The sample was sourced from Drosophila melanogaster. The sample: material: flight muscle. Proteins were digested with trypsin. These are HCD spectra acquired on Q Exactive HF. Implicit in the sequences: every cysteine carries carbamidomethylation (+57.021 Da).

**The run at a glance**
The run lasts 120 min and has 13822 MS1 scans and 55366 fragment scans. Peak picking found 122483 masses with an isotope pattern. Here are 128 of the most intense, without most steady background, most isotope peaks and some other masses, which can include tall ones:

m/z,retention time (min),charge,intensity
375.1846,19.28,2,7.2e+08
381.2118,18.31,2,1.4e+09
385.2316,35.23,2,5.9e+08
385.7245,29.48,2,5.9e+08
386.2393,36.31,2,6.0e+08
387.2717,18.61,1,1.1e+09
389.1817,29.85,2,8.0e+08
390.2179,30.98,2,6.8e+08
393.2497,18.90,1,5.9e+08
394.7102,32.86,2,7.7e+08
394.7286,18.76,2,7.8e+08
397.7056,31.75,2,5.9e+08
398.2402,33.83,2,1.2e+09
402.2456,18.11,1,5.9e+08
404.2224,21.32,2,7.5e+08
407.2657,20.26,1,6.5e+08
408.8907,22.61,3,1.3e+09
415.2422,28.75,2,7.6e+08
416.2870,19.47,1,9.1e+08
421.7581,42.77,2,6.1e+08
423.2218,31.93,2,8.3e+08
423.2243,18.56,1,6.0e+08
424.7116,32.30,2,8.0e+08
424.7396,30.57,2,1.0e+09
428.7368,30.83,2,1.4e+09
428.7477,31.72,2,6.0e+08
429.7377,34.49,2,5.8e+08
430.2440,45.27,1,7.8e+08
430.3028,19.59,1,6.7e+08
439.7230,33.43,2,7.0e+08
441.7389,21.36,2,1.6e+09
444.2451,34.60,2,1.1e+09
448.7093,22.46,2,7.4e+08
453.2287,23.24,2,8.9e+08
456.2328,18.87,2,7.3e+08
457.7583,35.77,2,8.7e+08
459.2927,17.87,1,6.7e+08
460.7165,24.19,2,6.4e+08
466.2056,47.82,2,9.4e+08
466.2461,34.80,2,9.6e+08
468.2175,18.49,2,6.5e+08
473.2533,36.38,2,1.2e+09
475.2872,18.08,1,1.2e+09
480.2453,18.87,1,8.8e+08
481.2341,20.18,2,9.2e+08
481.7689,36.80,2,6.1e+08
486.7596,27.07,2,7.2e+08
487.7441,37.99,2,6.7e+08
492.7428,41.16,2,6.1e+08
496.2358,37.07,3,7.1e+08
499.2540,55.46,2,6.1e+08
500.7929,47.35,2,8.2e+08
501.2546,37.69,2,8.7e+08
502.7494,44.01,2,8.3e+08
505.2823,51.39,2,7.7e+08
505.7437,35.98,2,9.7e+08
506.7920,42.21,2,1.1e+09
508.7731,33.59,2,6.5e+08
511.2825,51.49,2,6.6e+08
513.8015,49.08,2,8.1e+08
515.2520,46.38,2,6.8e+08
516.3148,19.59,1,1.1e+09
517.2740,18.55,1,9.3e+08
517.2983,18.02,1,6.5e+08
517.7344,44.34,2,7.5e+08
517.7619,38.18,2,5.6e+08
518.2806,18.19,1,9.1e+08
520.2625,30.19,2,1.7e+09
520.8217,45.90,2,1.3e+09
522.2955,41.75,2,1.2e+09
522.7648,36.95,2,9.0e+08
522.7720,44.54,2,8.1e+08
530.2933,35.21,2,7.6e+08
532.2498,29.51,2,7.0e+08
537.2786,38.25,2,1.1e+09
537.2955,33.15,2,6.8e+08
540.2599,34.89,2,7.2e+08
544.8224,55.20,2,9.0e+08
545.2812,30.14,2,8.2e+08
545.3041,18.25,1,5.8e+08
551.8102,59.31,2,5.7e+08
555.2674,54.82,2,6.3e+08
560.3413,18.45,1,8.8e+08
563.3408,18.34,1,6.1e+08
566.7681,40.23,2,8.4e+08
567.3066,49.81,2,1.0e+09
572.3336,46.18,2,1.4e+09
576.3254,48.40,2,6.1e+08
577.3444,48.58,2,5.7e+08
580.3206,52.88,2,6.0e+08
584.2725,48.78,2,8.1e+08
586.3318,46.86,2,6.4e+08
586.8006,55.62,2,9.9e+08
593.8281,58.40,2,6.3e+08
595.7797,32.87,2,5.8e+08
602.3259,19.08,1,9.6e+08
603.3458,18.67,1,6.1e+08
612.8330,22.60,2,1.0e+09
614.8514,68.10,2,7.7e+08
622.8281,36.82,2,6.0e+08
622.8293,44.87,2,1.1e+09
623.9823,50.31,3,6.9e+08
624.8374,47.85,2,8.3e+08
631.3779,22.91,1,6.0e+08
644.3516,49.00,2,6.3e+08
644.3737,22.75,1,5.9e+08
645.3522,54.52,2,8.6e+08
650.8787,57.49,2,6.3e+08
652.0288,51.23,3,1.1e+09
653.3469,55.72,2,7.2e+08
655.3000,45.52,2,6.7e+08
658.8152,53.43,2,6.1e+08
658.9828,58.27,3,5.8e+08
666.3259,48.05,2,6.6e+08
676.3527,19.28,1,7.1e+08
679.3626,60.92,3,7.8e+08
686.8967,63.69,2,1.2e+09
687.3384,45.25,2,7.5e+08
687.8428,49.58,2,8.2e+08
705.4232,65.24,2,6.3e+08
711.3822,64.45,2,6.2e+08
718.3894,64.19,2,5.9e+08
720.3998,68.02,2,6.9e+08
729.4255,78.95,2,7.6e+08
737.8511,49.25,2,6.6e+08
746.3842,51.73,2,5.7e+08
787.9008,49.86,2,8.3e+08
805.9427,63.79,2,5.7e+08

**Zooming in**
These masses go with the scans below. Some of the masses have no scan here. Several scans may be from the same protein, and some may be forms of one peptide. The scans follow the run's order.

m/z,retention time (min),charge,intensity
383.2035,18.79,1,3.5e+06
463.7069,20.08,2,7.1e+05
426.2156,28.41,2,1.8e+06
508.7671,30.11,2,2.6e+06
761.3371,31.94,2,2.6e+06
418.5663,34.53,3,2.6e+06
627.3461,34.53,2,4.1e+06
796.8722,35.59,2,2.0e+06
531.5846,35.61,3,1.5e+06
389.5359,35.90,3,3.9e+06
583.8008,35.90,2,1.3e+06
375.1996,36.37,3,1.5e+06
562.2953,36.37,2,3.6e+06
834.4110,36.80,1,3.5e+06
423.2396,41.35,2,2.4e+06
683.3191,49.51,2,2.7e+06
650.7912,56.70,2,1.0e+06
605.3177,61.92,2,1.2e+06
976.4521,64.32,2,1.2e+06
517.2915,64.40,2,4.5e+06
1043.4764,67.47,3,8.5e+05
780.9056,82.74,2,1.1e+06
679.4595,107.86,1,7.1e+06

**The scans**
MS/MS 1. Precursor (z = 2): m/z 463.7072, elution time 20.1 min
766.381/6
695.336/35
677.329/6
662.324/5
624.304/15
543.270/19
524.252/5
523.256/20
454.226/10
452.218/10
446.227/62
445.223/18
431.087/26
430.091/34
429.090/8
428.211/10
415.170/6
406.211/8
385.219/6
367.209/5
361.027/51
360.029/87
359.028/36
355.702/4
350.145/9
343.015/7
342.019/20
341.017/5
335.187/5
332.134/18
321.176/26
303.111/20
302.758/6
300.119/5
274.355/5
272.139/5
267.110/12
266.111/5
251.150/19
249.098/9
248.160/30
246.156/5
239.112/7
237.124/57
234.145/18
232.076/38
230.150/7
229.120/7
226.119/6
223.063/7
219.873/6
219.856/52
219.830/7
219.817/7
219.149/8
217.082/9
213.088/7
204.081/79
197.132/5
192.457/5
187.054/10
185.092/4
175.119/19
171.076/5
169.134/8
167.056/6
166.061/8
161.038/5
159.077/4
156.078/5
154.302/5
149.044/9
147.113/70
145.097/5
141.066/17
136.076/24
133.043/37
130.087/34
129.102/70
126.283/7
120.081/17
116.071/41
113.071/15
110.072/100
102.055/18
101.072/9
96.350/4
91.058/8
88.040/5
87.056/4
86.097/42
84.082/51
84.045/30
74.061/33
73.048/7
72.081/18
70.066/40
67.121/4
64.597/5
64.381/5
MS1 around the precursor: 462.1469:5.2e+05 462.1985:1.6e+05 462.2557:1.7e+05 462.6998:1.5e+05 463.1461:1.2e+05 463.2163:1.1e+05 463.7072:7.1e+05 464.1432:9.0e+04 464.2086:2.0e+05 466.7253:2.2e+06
What it could be:
- CAATAMSSK (confident)
Ions assigned: imm(T) 74.061; imm(K-NH3) 84.082; y_1-H2O 129.102; y_1-NH3 130.087; a_1 133.043; y_1 147.113; a_2 204.081; b_2 232.076; y_2 234.145; b_3 303.111; y_3 321.176; y_4 452.218; y_5 523.256; y_6 624.304; y_7-H2O 677.329; y_7 695.336; y_8 766.381

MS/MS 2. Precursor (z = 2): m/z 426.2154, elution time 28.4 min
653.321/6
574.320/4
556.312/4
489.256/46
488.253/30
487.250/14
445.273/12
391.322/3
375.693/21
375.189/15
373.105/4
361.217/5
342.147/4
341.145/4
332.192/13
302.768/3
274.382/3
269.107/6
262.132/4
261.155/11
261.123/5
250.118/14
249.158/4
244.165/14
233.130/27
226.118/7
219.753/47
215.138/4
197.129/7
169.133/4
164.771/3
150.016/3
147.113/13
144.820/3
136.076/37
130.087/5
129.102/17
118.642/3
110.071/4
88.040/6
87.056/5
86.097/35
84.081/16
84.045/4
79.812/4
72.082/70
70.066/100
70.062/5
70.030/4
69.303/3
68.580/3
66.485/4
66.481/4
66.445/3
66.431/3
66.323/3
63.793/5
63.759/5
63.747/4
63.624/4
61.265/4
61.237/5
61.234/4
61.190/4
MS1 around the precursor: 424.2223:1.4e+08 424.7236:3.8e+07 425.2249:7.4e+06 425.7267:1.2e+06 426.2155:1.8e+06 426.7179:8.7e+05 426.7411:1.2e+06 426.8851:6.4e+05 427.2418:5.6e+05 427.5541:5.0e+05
What it could be:
- NYELANK (confident)
Ions assigned: imm(E-H2O) 84.045; imm(K-NH3) 84.081; imm(L/I) 86.097; a_1 87.056; y_1-H2O 129.102; y_1-NH3 130.087; imm(Y) 136.076; y_1 147.113; a_2 250.118; y_2 261.155; y_3 332.192; y_4 445.273; y_5-H2O 556.312; y_5 574.320

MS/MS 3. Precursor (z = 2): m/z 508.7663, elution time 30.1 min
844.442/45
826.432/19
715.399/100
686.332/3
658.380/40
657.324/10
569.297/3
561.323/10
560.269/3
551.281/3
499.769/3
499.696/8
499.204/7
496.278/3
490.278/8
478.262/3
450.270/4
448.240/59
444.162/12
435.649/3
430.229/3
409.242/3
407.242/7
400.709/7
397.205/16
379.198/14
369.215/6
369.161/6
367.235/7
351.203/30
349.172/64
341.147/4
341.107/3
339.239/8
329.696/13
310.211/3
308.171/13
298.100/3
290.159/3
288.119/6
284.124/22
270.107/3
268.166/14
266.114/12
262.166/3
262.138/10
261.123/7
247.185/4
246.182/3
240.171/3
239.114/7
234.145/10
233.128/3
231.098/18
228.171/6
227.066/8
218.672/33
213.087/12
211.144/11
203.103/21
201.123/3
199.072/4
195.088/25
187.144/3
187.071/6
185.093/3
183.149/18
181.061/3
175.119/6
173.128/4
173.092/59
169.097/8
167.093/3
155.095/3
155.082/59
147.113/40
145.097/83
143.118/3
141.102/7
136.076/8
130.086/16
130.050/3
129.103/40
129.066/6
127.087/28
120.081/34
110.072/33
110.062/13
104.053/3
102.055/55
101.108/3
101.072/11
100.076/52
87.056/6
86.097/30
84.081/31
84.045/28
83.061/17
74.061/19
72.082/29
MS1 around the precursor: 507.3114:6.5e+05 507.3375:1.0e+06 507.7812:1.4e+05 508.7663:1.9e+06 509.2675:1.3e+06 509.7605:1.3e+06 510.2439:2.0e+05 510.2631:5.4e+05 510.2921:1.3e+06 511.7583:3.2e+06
What it could be:
- ATEGPIVSDK (confident)
Ions assigned: imm(V) 72.082; imm(T) 74.061; imm(E-H2O) 84.045; imm(K-NH3) 84.081; imm(L/I) 86.097; imm(K) 101.108; imm(E) 102.055; y_1-H2O 129.103; y_1-NH3 130.086; a_2 145.097; y_1 147.113; b_2-H2O 155.082; b_2 173.092; int. PI-CO 183.149; int. EG 187.071; int. TE-CO 203.103; int. PI 211.144; int. TE-H2O 213.087; int. TE 231.098; y_2 262.138; int. GPI 268.166; int. TEG-H2O 270.107; b_3-H2O 284.124; int. TEG 288.119; int. PIV 310.211; y_6^2 329.696; b_4-H2O 341.147; y_3 349.172; int. GPIV 367.235; int. EGPI 397.205; y_4-H2O 430.229; y_4 448.240; b_6-H2O 551.281; y_5 561.323; b_6 569.297; y_6 658.380; y_7 715.399; y_8-H2O 826.432; y_8 844.442

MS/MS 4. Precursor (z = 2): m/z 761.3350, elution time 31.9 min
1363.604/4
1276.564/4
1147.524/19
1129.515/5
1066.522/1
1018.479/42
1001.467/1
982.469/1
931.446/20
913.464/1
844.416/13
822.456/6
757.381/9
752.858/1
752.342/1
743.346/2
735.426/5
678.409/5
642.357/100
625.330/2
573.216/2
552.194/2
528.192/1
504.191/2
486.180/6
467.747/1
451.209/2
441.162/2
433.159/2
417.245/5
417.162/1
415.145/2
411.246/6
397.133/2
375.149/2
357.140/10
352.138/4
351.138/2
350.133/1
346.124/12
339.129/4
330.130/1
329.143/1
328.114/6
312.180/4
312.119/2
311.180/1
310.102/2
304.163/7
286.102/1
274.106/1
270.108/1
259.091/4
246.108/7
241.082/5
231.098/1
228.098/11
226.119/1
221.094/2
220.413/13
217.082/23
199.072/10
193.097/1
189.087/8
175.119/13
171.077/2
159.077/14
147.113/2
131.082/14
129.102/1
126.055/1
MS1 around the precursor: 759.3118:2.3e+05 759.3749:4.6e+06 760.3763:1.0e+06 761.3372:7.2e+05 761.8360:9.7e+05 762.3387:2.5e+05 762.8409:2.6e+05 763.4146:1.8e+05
What it could be:
- SASEESSSDPQLER (confident)
Ions assigned: a_2 131.082; b_2 159.077; y_1 175.119; int. SE-CO 189.087; int. SE-H2O 199.072; int. SE 217.082; int. PQ 226.119; b_3-H2O 228.098; int. EE-CO 231.098; int. EE-H2O 241.082; b_3 246.108; int. EE 259.091; y_2 304.163; int. SEE-H2O 328.114; int. SEE 346.124; b_4-H2O 357.140; b_4 375.149; int. ASEE 417.162; y_3 417.245; int. SEES 433.159; b_5-H2O 486.180; b_5 504.191; b_6-H2O 573.216; y_5-NH3 625.330; y_5 642.357; parent-H2O^2 752.342; y_6 757.381; y_7 844.416; y_8 931.446; y_9-NH3 1001.467; y_9 1018.479; y_10-H2O 1129.515; y_10 1147.524; y_11 1276.564; y_12 1363.604

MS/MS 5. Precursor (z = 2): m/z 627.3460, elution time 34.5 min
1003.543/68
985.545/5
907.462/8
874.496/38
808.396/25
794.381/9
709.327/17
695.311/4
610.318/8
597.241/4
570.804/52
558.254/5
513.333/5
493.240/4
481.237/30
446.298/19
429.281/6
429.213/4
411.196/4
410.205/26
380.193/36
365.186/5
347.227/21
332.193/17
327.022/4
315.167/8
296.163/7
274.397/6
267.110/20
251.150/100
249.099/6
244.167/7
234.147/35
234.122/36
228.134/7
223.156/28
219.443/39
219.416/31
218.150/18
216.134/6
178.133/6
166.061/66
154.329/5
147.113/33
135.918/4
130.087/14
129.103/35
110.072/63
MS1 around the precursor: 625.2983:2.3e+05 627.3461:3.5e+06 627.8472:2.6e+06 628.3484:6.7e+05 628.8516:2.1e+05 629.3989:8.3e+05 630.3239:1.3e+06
What it could be:
- IHESGANVVLSK (confident)
Ions assigned: imm(H) 110.072; y_1-H2O 129.103; y_1-NH3 130.087; y_1 147.113; y_2-H2O 216.134; a_2 223.156; y_2 234.147; int. HE-H2O 249.099; b_2 251.150; int. HE 267.110; y_3 347.227; b_3 380.193; y_4 446.298; y_11^2 570.804; b_7 709.327; b_8 808.396; y_9 874.496; b_9 907.462; y_10 1003.543

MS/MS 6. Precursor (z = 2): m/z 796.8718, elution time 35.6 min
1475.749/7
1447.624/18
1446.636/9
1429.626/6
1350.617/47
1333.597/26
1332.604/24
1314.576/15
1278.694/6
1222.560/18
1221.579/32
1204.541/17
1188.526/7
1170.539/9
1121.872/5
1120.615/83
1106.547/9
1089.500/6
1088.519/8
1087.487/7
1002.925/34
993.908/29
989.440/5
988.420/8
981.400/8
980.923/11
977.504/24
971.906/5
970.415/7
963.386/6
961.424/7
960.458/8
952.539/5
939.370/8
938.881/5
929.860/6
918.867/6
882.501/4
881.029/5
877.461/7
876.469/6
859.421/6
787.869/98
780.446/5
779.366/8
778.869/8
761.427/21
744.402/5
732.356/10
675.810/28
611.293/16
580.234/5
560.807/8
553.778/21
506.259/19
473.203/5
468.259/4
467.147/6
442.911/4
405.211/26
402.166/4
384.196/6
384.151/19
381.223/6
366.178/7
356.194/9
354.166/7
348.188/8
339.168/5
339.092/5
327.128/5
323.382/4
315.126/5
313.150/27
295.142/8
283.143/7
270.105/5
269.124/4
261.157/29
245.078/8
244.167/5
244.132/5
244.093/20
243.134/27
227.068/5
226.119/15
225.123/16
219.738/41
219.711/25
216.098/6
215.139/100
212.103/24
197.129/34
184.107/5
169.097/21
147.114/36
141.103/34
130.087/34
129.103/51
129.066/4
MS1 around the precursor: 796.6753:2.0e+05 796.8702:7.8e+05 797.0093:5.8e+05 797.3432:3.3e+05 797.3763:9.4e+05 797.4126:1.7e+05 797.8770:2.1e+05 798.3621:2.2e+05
What it could be:
- EIEDETDRVTGSNK (confident)
Ions assigned: y_1-H2O 129.103; y_1-NH3 130.087; y_1 147.114; a_2 215.139; b_2-H2O 225.123; int. ED-H2O 227.068; b_2 243.134; y_2-NH3 244.132; int. ED 245.078; y_2 261.157; y_3 348.188; b_3-H2O 354.166; y_7^2 381.223; y_4 405.211; y_5 506.259; y_10^2 553.778; y_11^2 611.293; y_12^2 675.810; y_13^2 732.356; y_7-NH3 744.402; y_7 761.427; parent-H2O^2 787.869; y_8-NH3 859.421; y_8 876.469; b_8-H2O 970.415; y_9 977.504; b_8 988.420; b_9 1087.487; y_10-H2O 1088.519; y_10-NH3 1089.500; y_10 1106.547; b_10-H2O 1170.539; b_10 1188.526; y_11-NH3 1204.541; y_11 1221.579; b_12-H2O 1314.576; b_12 1332.604; y_12-NH3 1333.597; y_12 1350.617; b_13-NH3 1429.626; b_13 1446.636

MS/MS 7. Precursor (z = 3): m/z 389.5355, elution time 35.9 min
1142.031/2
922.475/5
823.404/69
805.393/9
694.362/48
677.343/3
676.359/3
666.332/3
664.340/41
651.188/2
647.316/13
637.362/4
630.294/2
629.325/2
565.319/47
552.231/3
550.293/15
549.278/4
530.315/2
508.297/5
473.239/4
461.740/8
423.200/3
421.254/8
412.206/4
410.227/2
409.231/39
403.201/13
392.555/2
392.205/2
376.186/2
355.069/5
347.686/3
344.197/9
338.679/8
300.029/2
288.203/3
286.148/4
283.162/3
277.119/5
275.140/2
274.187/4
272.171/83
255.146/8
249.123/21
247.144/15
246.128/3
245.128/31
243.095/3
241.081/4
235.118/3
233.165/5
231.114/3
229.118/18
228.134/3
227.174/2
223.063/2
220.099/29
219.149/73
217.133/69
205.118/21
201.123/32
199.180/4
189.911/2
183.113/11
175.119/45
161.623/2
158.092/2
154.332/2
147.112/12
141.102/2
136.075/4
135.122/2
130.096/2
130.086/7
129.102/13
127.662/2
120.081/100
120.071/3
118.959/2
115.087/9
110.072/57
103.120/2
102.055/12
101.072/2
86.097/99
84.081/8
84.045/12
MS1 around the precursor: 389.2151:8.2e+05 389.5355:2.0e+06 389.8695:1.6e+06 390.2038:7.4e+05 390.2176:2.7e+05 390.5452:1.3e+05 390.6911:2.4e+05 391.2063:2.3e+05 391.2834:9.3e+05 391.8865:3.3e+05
What it could be:
- PFVEEGVHPR (confident)
Ions assigned: imm(E-H2O) 84.045; imm(E) 102.055; imm(H) 110.072; imm(F) 120.081; y_1-NH3 158.092; y_1 175.119; int. VE-CO 201.123; y_3^2 205.118; a_2 217.133; int. FV-CO 219.149; int. VE 229.118; int. HP 235.118; b_2 245.128; int. FV 247.144; y_2-NH3 255.146; y_2 272.171; y_7^3 275.140; y_5^2 283.162; y_6-H2O^2 338.679; b_3 344.197; y_6^2 347.686; int. FVE 376.186; y_3-NH3 392.205; y_7-H2O^2 403.201; y_3 409.231; y_7^2 412.206; int. EGVH 423.200; y_8^2 461.740; b_4 473.239; y_4 508.297; y_5 565.319; y_6 694.362; y_7-H2O 805.393; y_7 823.404; y_8 922.475

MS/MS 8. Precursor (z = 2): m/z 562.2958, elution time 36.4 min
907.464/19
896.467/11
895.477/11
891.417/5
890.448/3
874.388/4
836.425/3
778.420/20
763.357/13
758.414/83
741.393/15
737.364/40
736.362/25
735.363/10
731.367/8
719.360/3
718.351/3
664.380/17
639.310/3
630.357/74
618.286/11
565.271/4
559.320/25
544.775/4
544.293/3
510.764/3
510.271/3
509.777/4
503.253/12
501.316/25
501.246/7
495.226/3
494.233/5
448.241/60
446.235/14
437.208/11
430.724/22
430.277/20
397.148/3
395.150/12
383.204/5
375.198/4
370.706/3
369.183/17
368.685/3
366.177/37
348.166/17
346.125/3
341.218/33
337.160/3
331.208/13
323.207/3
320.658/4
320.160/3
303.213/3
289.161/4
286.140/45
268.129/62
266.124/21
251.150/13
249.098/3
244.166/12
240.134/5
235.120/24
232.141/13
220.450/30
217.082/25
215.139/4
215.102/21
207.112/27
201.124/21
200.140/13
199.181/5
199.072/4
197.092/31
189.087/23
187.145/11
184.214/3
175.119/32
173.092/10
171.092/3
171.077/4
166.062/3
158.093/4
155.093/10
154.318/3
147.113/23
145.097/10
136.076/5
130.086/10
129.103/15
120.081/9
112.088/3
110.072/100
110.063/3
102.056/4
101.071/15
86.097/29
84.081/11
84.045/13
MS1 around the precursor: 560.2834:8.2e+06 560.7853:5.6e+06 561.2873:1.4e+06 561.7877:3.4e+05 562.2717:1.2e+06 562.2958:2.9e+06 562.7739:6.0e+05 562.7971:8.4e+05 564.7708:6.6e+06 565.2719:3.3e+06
What it could be:
- DIHQALAAER (confident)
Ions assigned: imm(E-H2O) 84.045; imm(L/I) 86.097; imm(Q) 101.071; imm(E) 102.056; imm(H) 110.072; imm(R-NH3) 112.088; y_1-NH3 158.093; y_1 175.119; a_2 201.124; int. HQA 337.160; b_3-H2O 348.166; b_3 366.177; y_7-H2O^2 370.706; y_3 375.198; y_4 446.235; y_8^2 448.241; b_4 494.233; y_5 559.320; b_5 565.271; y_6 630.357; y_7-NH3 741.393; y_7 758.414; y_8 895.477

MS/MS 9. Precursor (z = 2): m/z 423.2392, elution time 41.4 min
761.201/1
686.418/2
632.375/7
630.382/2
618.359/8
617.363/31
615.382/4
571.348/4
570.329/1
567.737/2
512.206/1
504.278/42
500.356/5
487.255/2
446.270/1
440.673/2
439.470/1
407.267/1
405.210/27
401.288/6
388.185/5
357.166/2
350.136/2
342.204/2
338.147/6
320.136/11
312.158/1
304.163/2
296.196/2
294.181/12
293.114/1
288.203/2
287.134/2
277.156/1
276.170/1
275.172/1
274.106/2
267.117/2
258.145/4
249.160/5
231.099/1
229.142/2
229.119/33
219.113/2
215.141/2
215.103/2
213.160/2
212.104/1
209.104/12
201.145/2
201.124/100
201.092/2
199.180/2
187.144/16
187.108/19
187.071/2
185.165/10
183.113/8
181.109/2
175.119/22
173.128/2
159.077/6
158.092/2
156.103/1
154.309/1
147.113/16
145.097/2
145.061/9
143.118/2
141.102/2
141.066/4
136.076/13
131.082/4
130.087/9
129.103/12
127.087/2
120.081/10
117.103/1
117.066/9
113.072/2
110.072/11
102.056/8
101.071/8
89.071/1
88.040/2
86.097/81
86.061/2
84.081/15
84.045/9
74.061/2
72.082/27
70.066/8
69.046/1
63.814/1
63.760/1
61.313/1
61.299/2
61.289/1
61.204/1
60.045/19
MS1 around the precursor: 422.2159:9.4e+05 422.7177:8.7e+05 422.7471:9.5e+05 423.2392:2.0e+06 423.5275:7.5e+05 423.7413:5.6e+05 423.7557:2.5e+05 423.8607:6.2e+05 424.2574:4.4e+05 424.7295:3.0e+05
What it could be:
- DLLVTER (probable)
Ions assigned: imm(V) 72.082; imm(T) 74.061; imm(E-H2O) 84.045; imm(L/I) 86.097; a_1 88.040; imm(E) 102.056; y_1-NH3 158.092; y_1 175.119; int. LV-CO 185.165; a_2 201.124; int. LV 213.160; b_2 229.119; int. TE 231.099; y_2-NH3 287.134; y_2 304.163; b_3 342.204; y_3-NH3 388.185; y_3 405.210; y_4-NH3 487.255; y_4 504.278; y_5 617.363
Another precursor seems to contribute: GTADVLLR [z=2] - b_2 159.077; y_2 288.203; y_3 401.288; y_4 500.356; y_5 615.382; y_6 686.418

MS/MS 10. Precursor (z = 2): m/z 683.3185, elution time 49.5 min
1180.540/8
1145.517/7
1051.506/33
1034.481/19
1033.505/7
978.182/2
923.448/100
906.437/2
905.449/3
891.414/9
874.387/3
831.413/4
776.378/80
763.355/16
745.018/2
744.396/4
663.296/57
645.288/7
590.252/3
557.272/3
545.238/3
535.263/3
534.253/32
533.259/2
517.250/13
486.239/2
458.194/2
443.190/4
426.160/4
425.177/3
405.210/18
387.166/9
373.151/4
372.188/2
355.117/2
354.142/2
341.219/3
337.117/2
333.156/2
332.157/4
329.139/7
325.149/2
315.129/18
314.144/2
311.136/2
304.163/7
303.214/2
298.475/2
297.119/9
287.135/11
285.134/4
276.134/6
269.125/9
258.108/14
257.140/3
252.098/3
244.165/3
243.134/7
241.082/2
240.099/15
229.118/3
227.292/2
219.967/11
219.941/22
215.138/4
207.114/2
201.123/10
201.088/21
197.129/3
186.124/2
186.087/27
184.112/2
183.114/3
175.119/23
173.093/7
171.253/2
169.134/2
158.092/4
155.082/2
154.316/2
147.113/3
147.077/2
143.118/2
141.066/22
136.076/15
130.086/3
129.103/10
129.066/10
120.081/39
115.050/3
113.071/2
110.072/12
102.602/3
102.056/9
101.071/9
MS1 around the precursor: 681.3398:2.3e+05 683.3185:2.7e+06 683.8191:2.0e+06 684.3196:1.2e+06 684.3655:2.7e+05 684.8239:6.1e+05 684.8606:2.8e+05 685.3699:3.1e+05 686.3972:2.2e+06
What it could be:
- GGAEQFLEETER (confident)
Ions assigned: imm(Q) 101.071; imm(E) 102.056; b_2 115.050; imm(F) 120.081; int. GA 129.066; a_3 158.092; int. AE-CO 173.093; y_1 175.119; b_3 186.087; int. AE 201.088; int. LE-CO 215.138; int. EQ-H2O 240.099; int. LE 243.134; int. EQ 258.108; int. QF 276.134; y_2-NH3 287.135; b_4-H2O 297.119; y_2 304.163; b_4 315.129; y_3 405.210; b_5-H2O 425.177; b_5-NH3 426.160; b_5 443.190; y_8-H2O^2 517.250; y_4 534.253; b_6 590.252; y_5-H2O 645.288; y_5 663.296; y_6 776.378; y_7 923.448; y_8-H2O 1033.505; y_8-NH3 1034.481; y_8 1051.506; y_9 1180.540

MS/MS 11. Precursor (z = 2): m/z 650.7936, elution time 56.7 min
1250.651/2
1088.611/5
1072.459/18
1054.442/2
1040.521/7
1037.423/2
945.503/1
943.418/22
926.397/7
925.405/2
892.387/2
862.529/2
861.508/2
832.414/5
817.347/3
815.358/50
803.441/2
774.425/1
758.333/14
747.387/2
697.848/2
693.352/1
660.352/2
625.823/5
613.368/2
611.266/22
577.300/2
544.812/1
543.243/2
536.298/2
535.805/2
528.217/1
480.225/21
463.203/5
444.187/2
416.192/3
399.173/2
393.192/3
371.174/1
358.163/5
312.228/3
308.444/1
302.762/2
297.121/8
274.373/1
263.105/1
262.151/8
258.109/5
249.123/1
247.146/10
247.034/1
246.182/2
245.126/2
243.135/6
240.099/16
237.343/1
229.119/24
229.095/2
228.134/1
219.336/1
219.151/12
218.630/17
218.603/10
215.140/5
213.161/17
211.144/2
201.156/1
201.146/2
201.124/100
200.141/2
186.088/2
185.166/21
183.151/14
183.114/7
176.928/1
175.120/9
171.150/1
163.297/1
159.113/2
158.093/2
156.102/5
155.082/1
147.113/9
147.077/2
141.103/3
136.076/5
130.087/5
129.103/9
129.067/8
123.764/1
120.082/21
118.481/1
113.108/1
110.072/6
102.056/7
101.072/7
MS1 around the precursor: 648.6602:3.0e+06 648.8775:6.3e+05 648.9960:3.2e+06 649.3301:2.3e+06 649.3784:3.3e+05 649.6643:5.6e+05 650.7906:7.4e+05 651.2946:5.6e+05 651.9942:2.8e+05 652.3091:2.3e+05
What it could be:
- DIEQGFMSMSR (probable)
Ions assigned: imm(Q) 101.072; imm(E) 102.056; imm(F) 120.082; y_1-NH3 158.093; y_1 175.120; int. QG 186.088; a_2 201.124; int. IE-CO 215.140; b_2 229.119; int. EQ-H2O 240.099; int. IE 243.135; y_2-NH3 245.126; int. EQ 258.109; y_2 262.151; b_3 358.163; y_3 393.192; y_7-H2O^2 399.173; y_4-NH3 463.203; y_4 480.225; y_9-NH3^2 528.217; b_5 543.243; y_5 611.266; y_6 758.333; y_7 815.358; y_8-H2O 925.405; y_8-NH3 926.397; y_8 943.418; y_9-H2O 1054.442; y_9 1072.459

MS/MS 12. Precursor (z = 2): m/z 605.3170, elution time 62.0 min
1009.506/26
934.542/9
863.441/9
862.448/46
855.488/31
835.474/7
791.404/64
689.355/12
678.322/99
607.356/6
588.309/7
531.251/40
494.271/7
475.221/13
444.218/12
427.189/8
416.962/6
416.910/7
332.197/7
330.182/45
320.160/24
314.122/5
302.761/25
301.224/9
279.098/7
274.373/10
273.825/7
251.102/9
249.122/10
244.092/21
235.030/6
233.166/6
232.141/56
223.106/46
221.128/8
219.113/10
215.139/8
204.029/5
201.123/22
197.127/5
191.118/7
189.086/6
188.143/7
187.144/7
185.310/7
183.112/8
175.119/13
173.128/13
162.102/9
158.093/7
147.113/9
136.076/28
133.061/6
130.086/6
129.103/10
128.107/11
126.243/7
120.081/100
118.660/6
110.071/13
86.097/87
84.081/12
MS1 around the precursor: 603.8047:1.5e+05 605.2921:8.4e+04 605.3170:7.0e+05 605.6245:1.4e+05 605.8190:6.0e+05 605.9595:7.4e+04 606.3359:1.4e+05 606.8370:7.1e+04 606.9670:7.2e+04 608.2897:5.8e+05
What it could be:
- VTFALFSPDGR (confident)
Ions assigned: imm(L/I) 86.097; imm(F) 120.081; y_1-NH3 158.093; a_2 173.128; y_1 175.119; b_2-H2O 183.112; int. FA-CO 191.118; b_2 201.123; int. FA 219.113; int. TF-CO 221.128; y_2 232.141; int. TF 249.122; int. TFA 320.160; b_3-H2O 330.182; int. FAL 332.197; y_4-NH3 427.189; y_4 444.218; y_5 531.251; y_6 678.322; y_7 791.404; y_8 862.448; y_9 1009.506

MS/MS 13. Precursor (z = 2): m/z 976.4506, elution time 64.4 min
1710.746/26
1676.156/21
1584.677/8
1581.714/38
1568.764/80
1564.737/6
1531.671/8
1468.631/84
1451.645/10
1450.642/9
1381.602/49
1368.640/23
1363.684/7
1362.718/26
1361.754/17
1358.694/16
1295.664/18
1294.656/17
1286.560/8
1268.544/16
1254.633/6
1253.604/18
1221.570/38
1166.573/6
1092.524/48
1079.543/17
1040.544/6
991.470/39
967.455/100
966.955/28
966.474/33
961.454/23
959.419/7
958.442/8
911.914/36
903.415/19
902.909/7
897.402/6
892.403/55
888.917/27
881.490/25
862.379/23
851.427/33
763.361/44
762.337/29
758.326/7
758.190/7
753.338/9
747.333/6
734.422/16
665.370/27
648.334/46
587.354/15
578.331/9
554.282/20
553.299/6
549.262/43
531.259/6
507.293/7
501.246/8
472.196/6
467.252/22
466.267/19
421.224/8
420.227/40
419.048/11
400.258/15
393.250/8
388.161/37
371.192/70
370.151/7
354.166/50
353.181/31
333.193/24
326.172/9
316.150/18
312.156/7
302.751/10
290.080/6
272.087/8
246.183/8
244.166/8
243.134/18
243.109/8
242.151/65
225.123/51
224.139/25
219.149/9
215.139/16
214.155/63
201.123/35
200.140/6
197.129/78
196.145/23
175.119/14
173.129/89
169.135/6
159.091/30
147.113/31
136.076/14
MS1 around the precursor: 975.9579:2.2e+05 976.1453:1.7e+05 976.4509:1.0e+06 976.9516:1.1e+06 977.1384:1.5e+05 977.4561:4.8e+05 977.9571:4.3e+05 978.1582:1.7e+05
What it could be:
- QLELSCETVEDVESWK (confident)
Ions assigned: y_1 147.113; imm(W) 159.091; int. LS-CO 173.129; int. LS 201.123; a_2 214.155; int. LE-CO 215.139; b_2-H2O 224.139; b_2-NH3 225.123; b_2 242.151; int. LE 243.134; int. CE 290.080; int. VES 316.150; y_2 333.193; b_3-H2O 353.181; b_3-NH3 354.166; b_3 371.192; y_3 420.227; b_4-H2O 466.267; b_4-NH3 467.252; y_4-H2O 531.259; y_4 549.262; b_5-H2O 553.299; b_5-NH3 554.282; y_5 648.334; y_6 763.361; y_7 892.403; y_15-H2O^2 903.415; parent-H2O^2 967.455; y_8 991.470; y_9 1092.524; y_10 1221.570; b_11-H2O 1286.560; y_11 1381.602; y_12-H2O 1450.642; y_12-H2O M+1 1451.645; y_12 1468.631; y_13 1581.714; y_14 1710.746

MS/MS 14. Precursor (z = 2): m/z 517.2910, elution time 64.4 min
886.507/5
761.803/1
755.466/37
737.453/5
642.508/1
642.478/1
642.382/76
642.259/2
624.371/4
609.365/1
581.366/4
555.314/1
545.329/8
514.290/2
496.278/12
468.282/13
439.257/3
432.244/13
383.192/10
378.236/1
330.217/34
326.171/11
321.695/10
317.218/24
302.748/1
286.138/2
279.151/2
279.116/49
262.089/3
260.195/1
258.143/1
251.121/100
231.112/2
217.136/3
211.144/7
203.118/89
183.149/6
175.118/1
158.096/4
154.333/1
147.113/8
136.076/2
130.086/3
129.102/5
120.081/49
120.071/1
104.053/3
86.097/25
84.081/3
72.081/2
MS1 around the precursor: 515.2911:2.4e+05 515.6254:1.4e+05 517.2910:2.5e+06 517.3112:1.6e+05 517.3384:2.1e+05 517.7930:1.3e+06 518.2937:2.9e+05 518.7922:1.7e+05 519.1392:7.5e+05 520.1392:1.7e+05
What it could be:
- FMLPLDGLK (confident)
Ions assigned: imm(K-NH3) 84.081; imm(L/I) 86.097; imm(M) 104.053; imm(F) 120.081; y_1-H2O 129.102; y_1-NH3 130.086; y_1 147.113; int. LP-CO 183.149; int. LP 211.144; a_2 251.121; y_2 260.195; b_2 279.116; int. LDG 286.138; y_3 317.218; y_6^2 321.695; int. PLD 326.171; y_7^2 378.236; int. PLDG 383.192; y_4 432.244; int. LPLD 439.257; int. PLDGL 496.278; y_5 545.329; y_6-H2O 624.371; y_6 642.382; y_7-H2O 737.453; y_7 755.466; y_8 886.507

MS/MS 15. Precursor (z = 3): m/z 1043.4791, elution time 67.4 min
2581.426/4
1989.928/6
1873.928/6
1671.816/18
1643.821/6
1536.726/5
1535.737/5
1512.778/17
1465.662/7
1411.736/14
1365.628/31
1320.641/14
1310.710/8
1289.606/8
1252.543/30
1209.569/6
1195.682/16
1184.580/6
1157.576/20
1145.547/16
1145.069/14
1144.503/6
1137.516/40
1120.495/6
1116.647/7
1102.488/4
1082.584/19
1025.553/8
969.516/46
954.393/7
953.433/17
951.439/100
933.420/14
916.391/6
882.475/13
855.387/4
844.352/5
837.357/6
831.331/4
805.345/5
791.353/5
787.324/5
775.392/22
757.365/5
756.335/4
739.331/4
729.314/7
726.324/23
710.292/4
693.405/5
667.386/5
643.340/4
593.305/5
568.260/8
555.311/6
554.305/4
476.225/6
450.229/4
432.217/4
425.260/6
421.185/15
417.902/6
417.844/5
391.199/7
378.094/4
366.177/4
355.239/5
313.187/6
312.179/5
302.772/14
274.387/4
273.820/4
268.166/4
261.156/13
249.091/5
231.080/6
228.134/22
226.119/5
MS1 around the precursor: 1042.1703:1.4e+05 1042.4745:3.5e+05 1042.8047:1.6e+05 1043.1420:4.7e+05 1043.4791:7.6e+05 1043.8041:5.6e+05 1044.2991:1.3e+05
What it could be:
- NIYCCGAGTAADTEMTTDLISSQLELHR as its M+1 isotope (confident)
Ions assigned: b_2 228.134; y_2 312.179; b_3 391.199; y_3 425.260; y_4 554.305; y_4 M+1 555.311; y_5 667.386; y_7 882.475; y_8 969.516; y_9 1082.584; y_21^2 1145.069; y_10 1195.682; y_11 1310.710; y_12 1411.736; y_13 1512.778; y_14 1643.821; y_16 1873.928

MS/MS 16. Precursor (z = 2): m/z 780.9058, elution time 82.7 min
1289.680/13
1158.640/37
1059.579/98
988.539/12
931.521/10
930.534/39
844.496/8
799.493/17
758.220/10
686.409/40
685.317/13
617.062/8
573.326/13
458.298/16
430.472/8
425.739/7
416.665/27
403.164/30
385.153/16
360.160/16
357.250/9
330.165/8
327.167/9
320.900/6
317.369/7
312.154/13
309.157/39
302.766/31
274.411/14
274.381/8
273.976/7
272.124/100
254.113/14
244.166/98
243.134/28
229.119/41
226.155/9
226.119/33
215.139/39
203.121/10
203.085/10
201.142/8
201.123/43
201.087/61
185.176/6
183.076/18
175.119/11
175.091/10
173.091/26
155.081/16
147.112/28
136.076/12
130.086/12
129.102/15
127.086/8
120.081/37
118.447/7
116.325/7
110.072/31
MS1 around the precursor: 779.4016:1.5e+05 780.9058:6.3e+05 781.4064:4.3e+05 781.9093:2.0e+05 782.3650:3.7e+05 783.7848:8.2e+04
What it could be:
- EAAMVEMLLDTLPK (confident)
Ions assigned: y_1-H2O 129.102; y_1-NH3 130.086; y_1 147.112; a_2 173.091; int. AM-CO 175.091; b_2-H2O 183.076; b_2 201.087; int. VE-CO 201.123; int. AM 203.085; int. TL 215.139; y_2-H2O 226.155; int. VE 229.119; y_2 244.166; b_3-H2O 254.113; b_3 272.124; int. LDT-H2O 312.154; int. LDT 330.165; y_3 357.250; int. MVE 360.160; b_4-H2O 385.153; b_4 403.164; y_4 458.298; y_5 573.326; y_6 686.409; y_7 799.493; y_8 930.534; y_9 1059.579; y_10 1158.640; y_11 1289.680

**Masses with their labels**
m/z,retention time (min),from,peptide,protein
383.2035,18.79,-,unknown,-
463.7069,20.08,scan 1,CAATAMSSK,CCT7
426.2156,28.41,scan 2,NYELANK,Prosbeta2
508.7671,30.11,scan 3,ATEGPIVSDK,Prosbeta2
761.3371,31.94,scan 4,SASEESSSDPQLER,shi
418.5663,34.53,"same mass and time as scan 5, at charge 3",IHESGANVVLSK,CCT7
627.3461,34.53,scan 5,IHESGANVVLSK,CCT7
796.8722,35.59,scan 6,EIEDETDRVTGSNK,shi
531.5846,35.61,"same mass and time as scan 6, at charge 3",EIEDETDRVTGSNK,shi
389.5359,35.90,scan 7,PFVEEGVHPR,CCT7
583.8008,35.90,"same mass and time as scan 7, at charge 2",PFVEEGVHPR,CCT7
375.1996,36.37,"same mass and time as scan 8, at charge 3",DIHQALAAER,shi
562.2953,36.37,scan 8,DIHQALAAER,shi
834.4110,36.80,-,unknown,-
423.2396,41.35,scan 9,DLLVTER,Prosbeta2
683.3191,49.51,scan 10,GGAEQFLEETER,CCT7
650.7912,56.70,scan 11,DIEQGFMSMSR,shi
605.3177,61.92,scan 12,VTFALFSPDGR,shi
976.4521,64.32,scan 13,QLELSCETVEDVESWK,shi
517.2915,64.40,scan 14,FMLPLDGLK,shi
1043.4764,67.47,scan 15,NIYCCGAGTAADTEMTTDLISSQLELHR as its M+1 isotope,Prosbeta2
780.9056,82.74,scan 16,EAAMVEMLLDTLPK,Flo1
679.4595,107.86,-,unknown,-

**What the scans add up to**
- Scans 1, 5, 7 and 10: 4 peptides of T-complex protein 1 subunit eta (CCT7, Q9VHL2). These scans cover residues 109-118, 157-165, 280-291 and 375-386 of its 544 residues.
- Scans 2, 3, 9 and 15: 4 peptides of Proteasome subunit beta (Prosbeta2, O17312). These scans cover residues 59-68, 79-106, 227-233 and 257-263 of its 272 residues.
- Scans 4, 6, 8, 11, 12, 13 and 14: 7 peptides of Dynamin (shi, P27619). These scans cover residues 95-108, 242-251, 557-565, 568-578, 580-590, 598-613 and 635-648 of its 877 residues.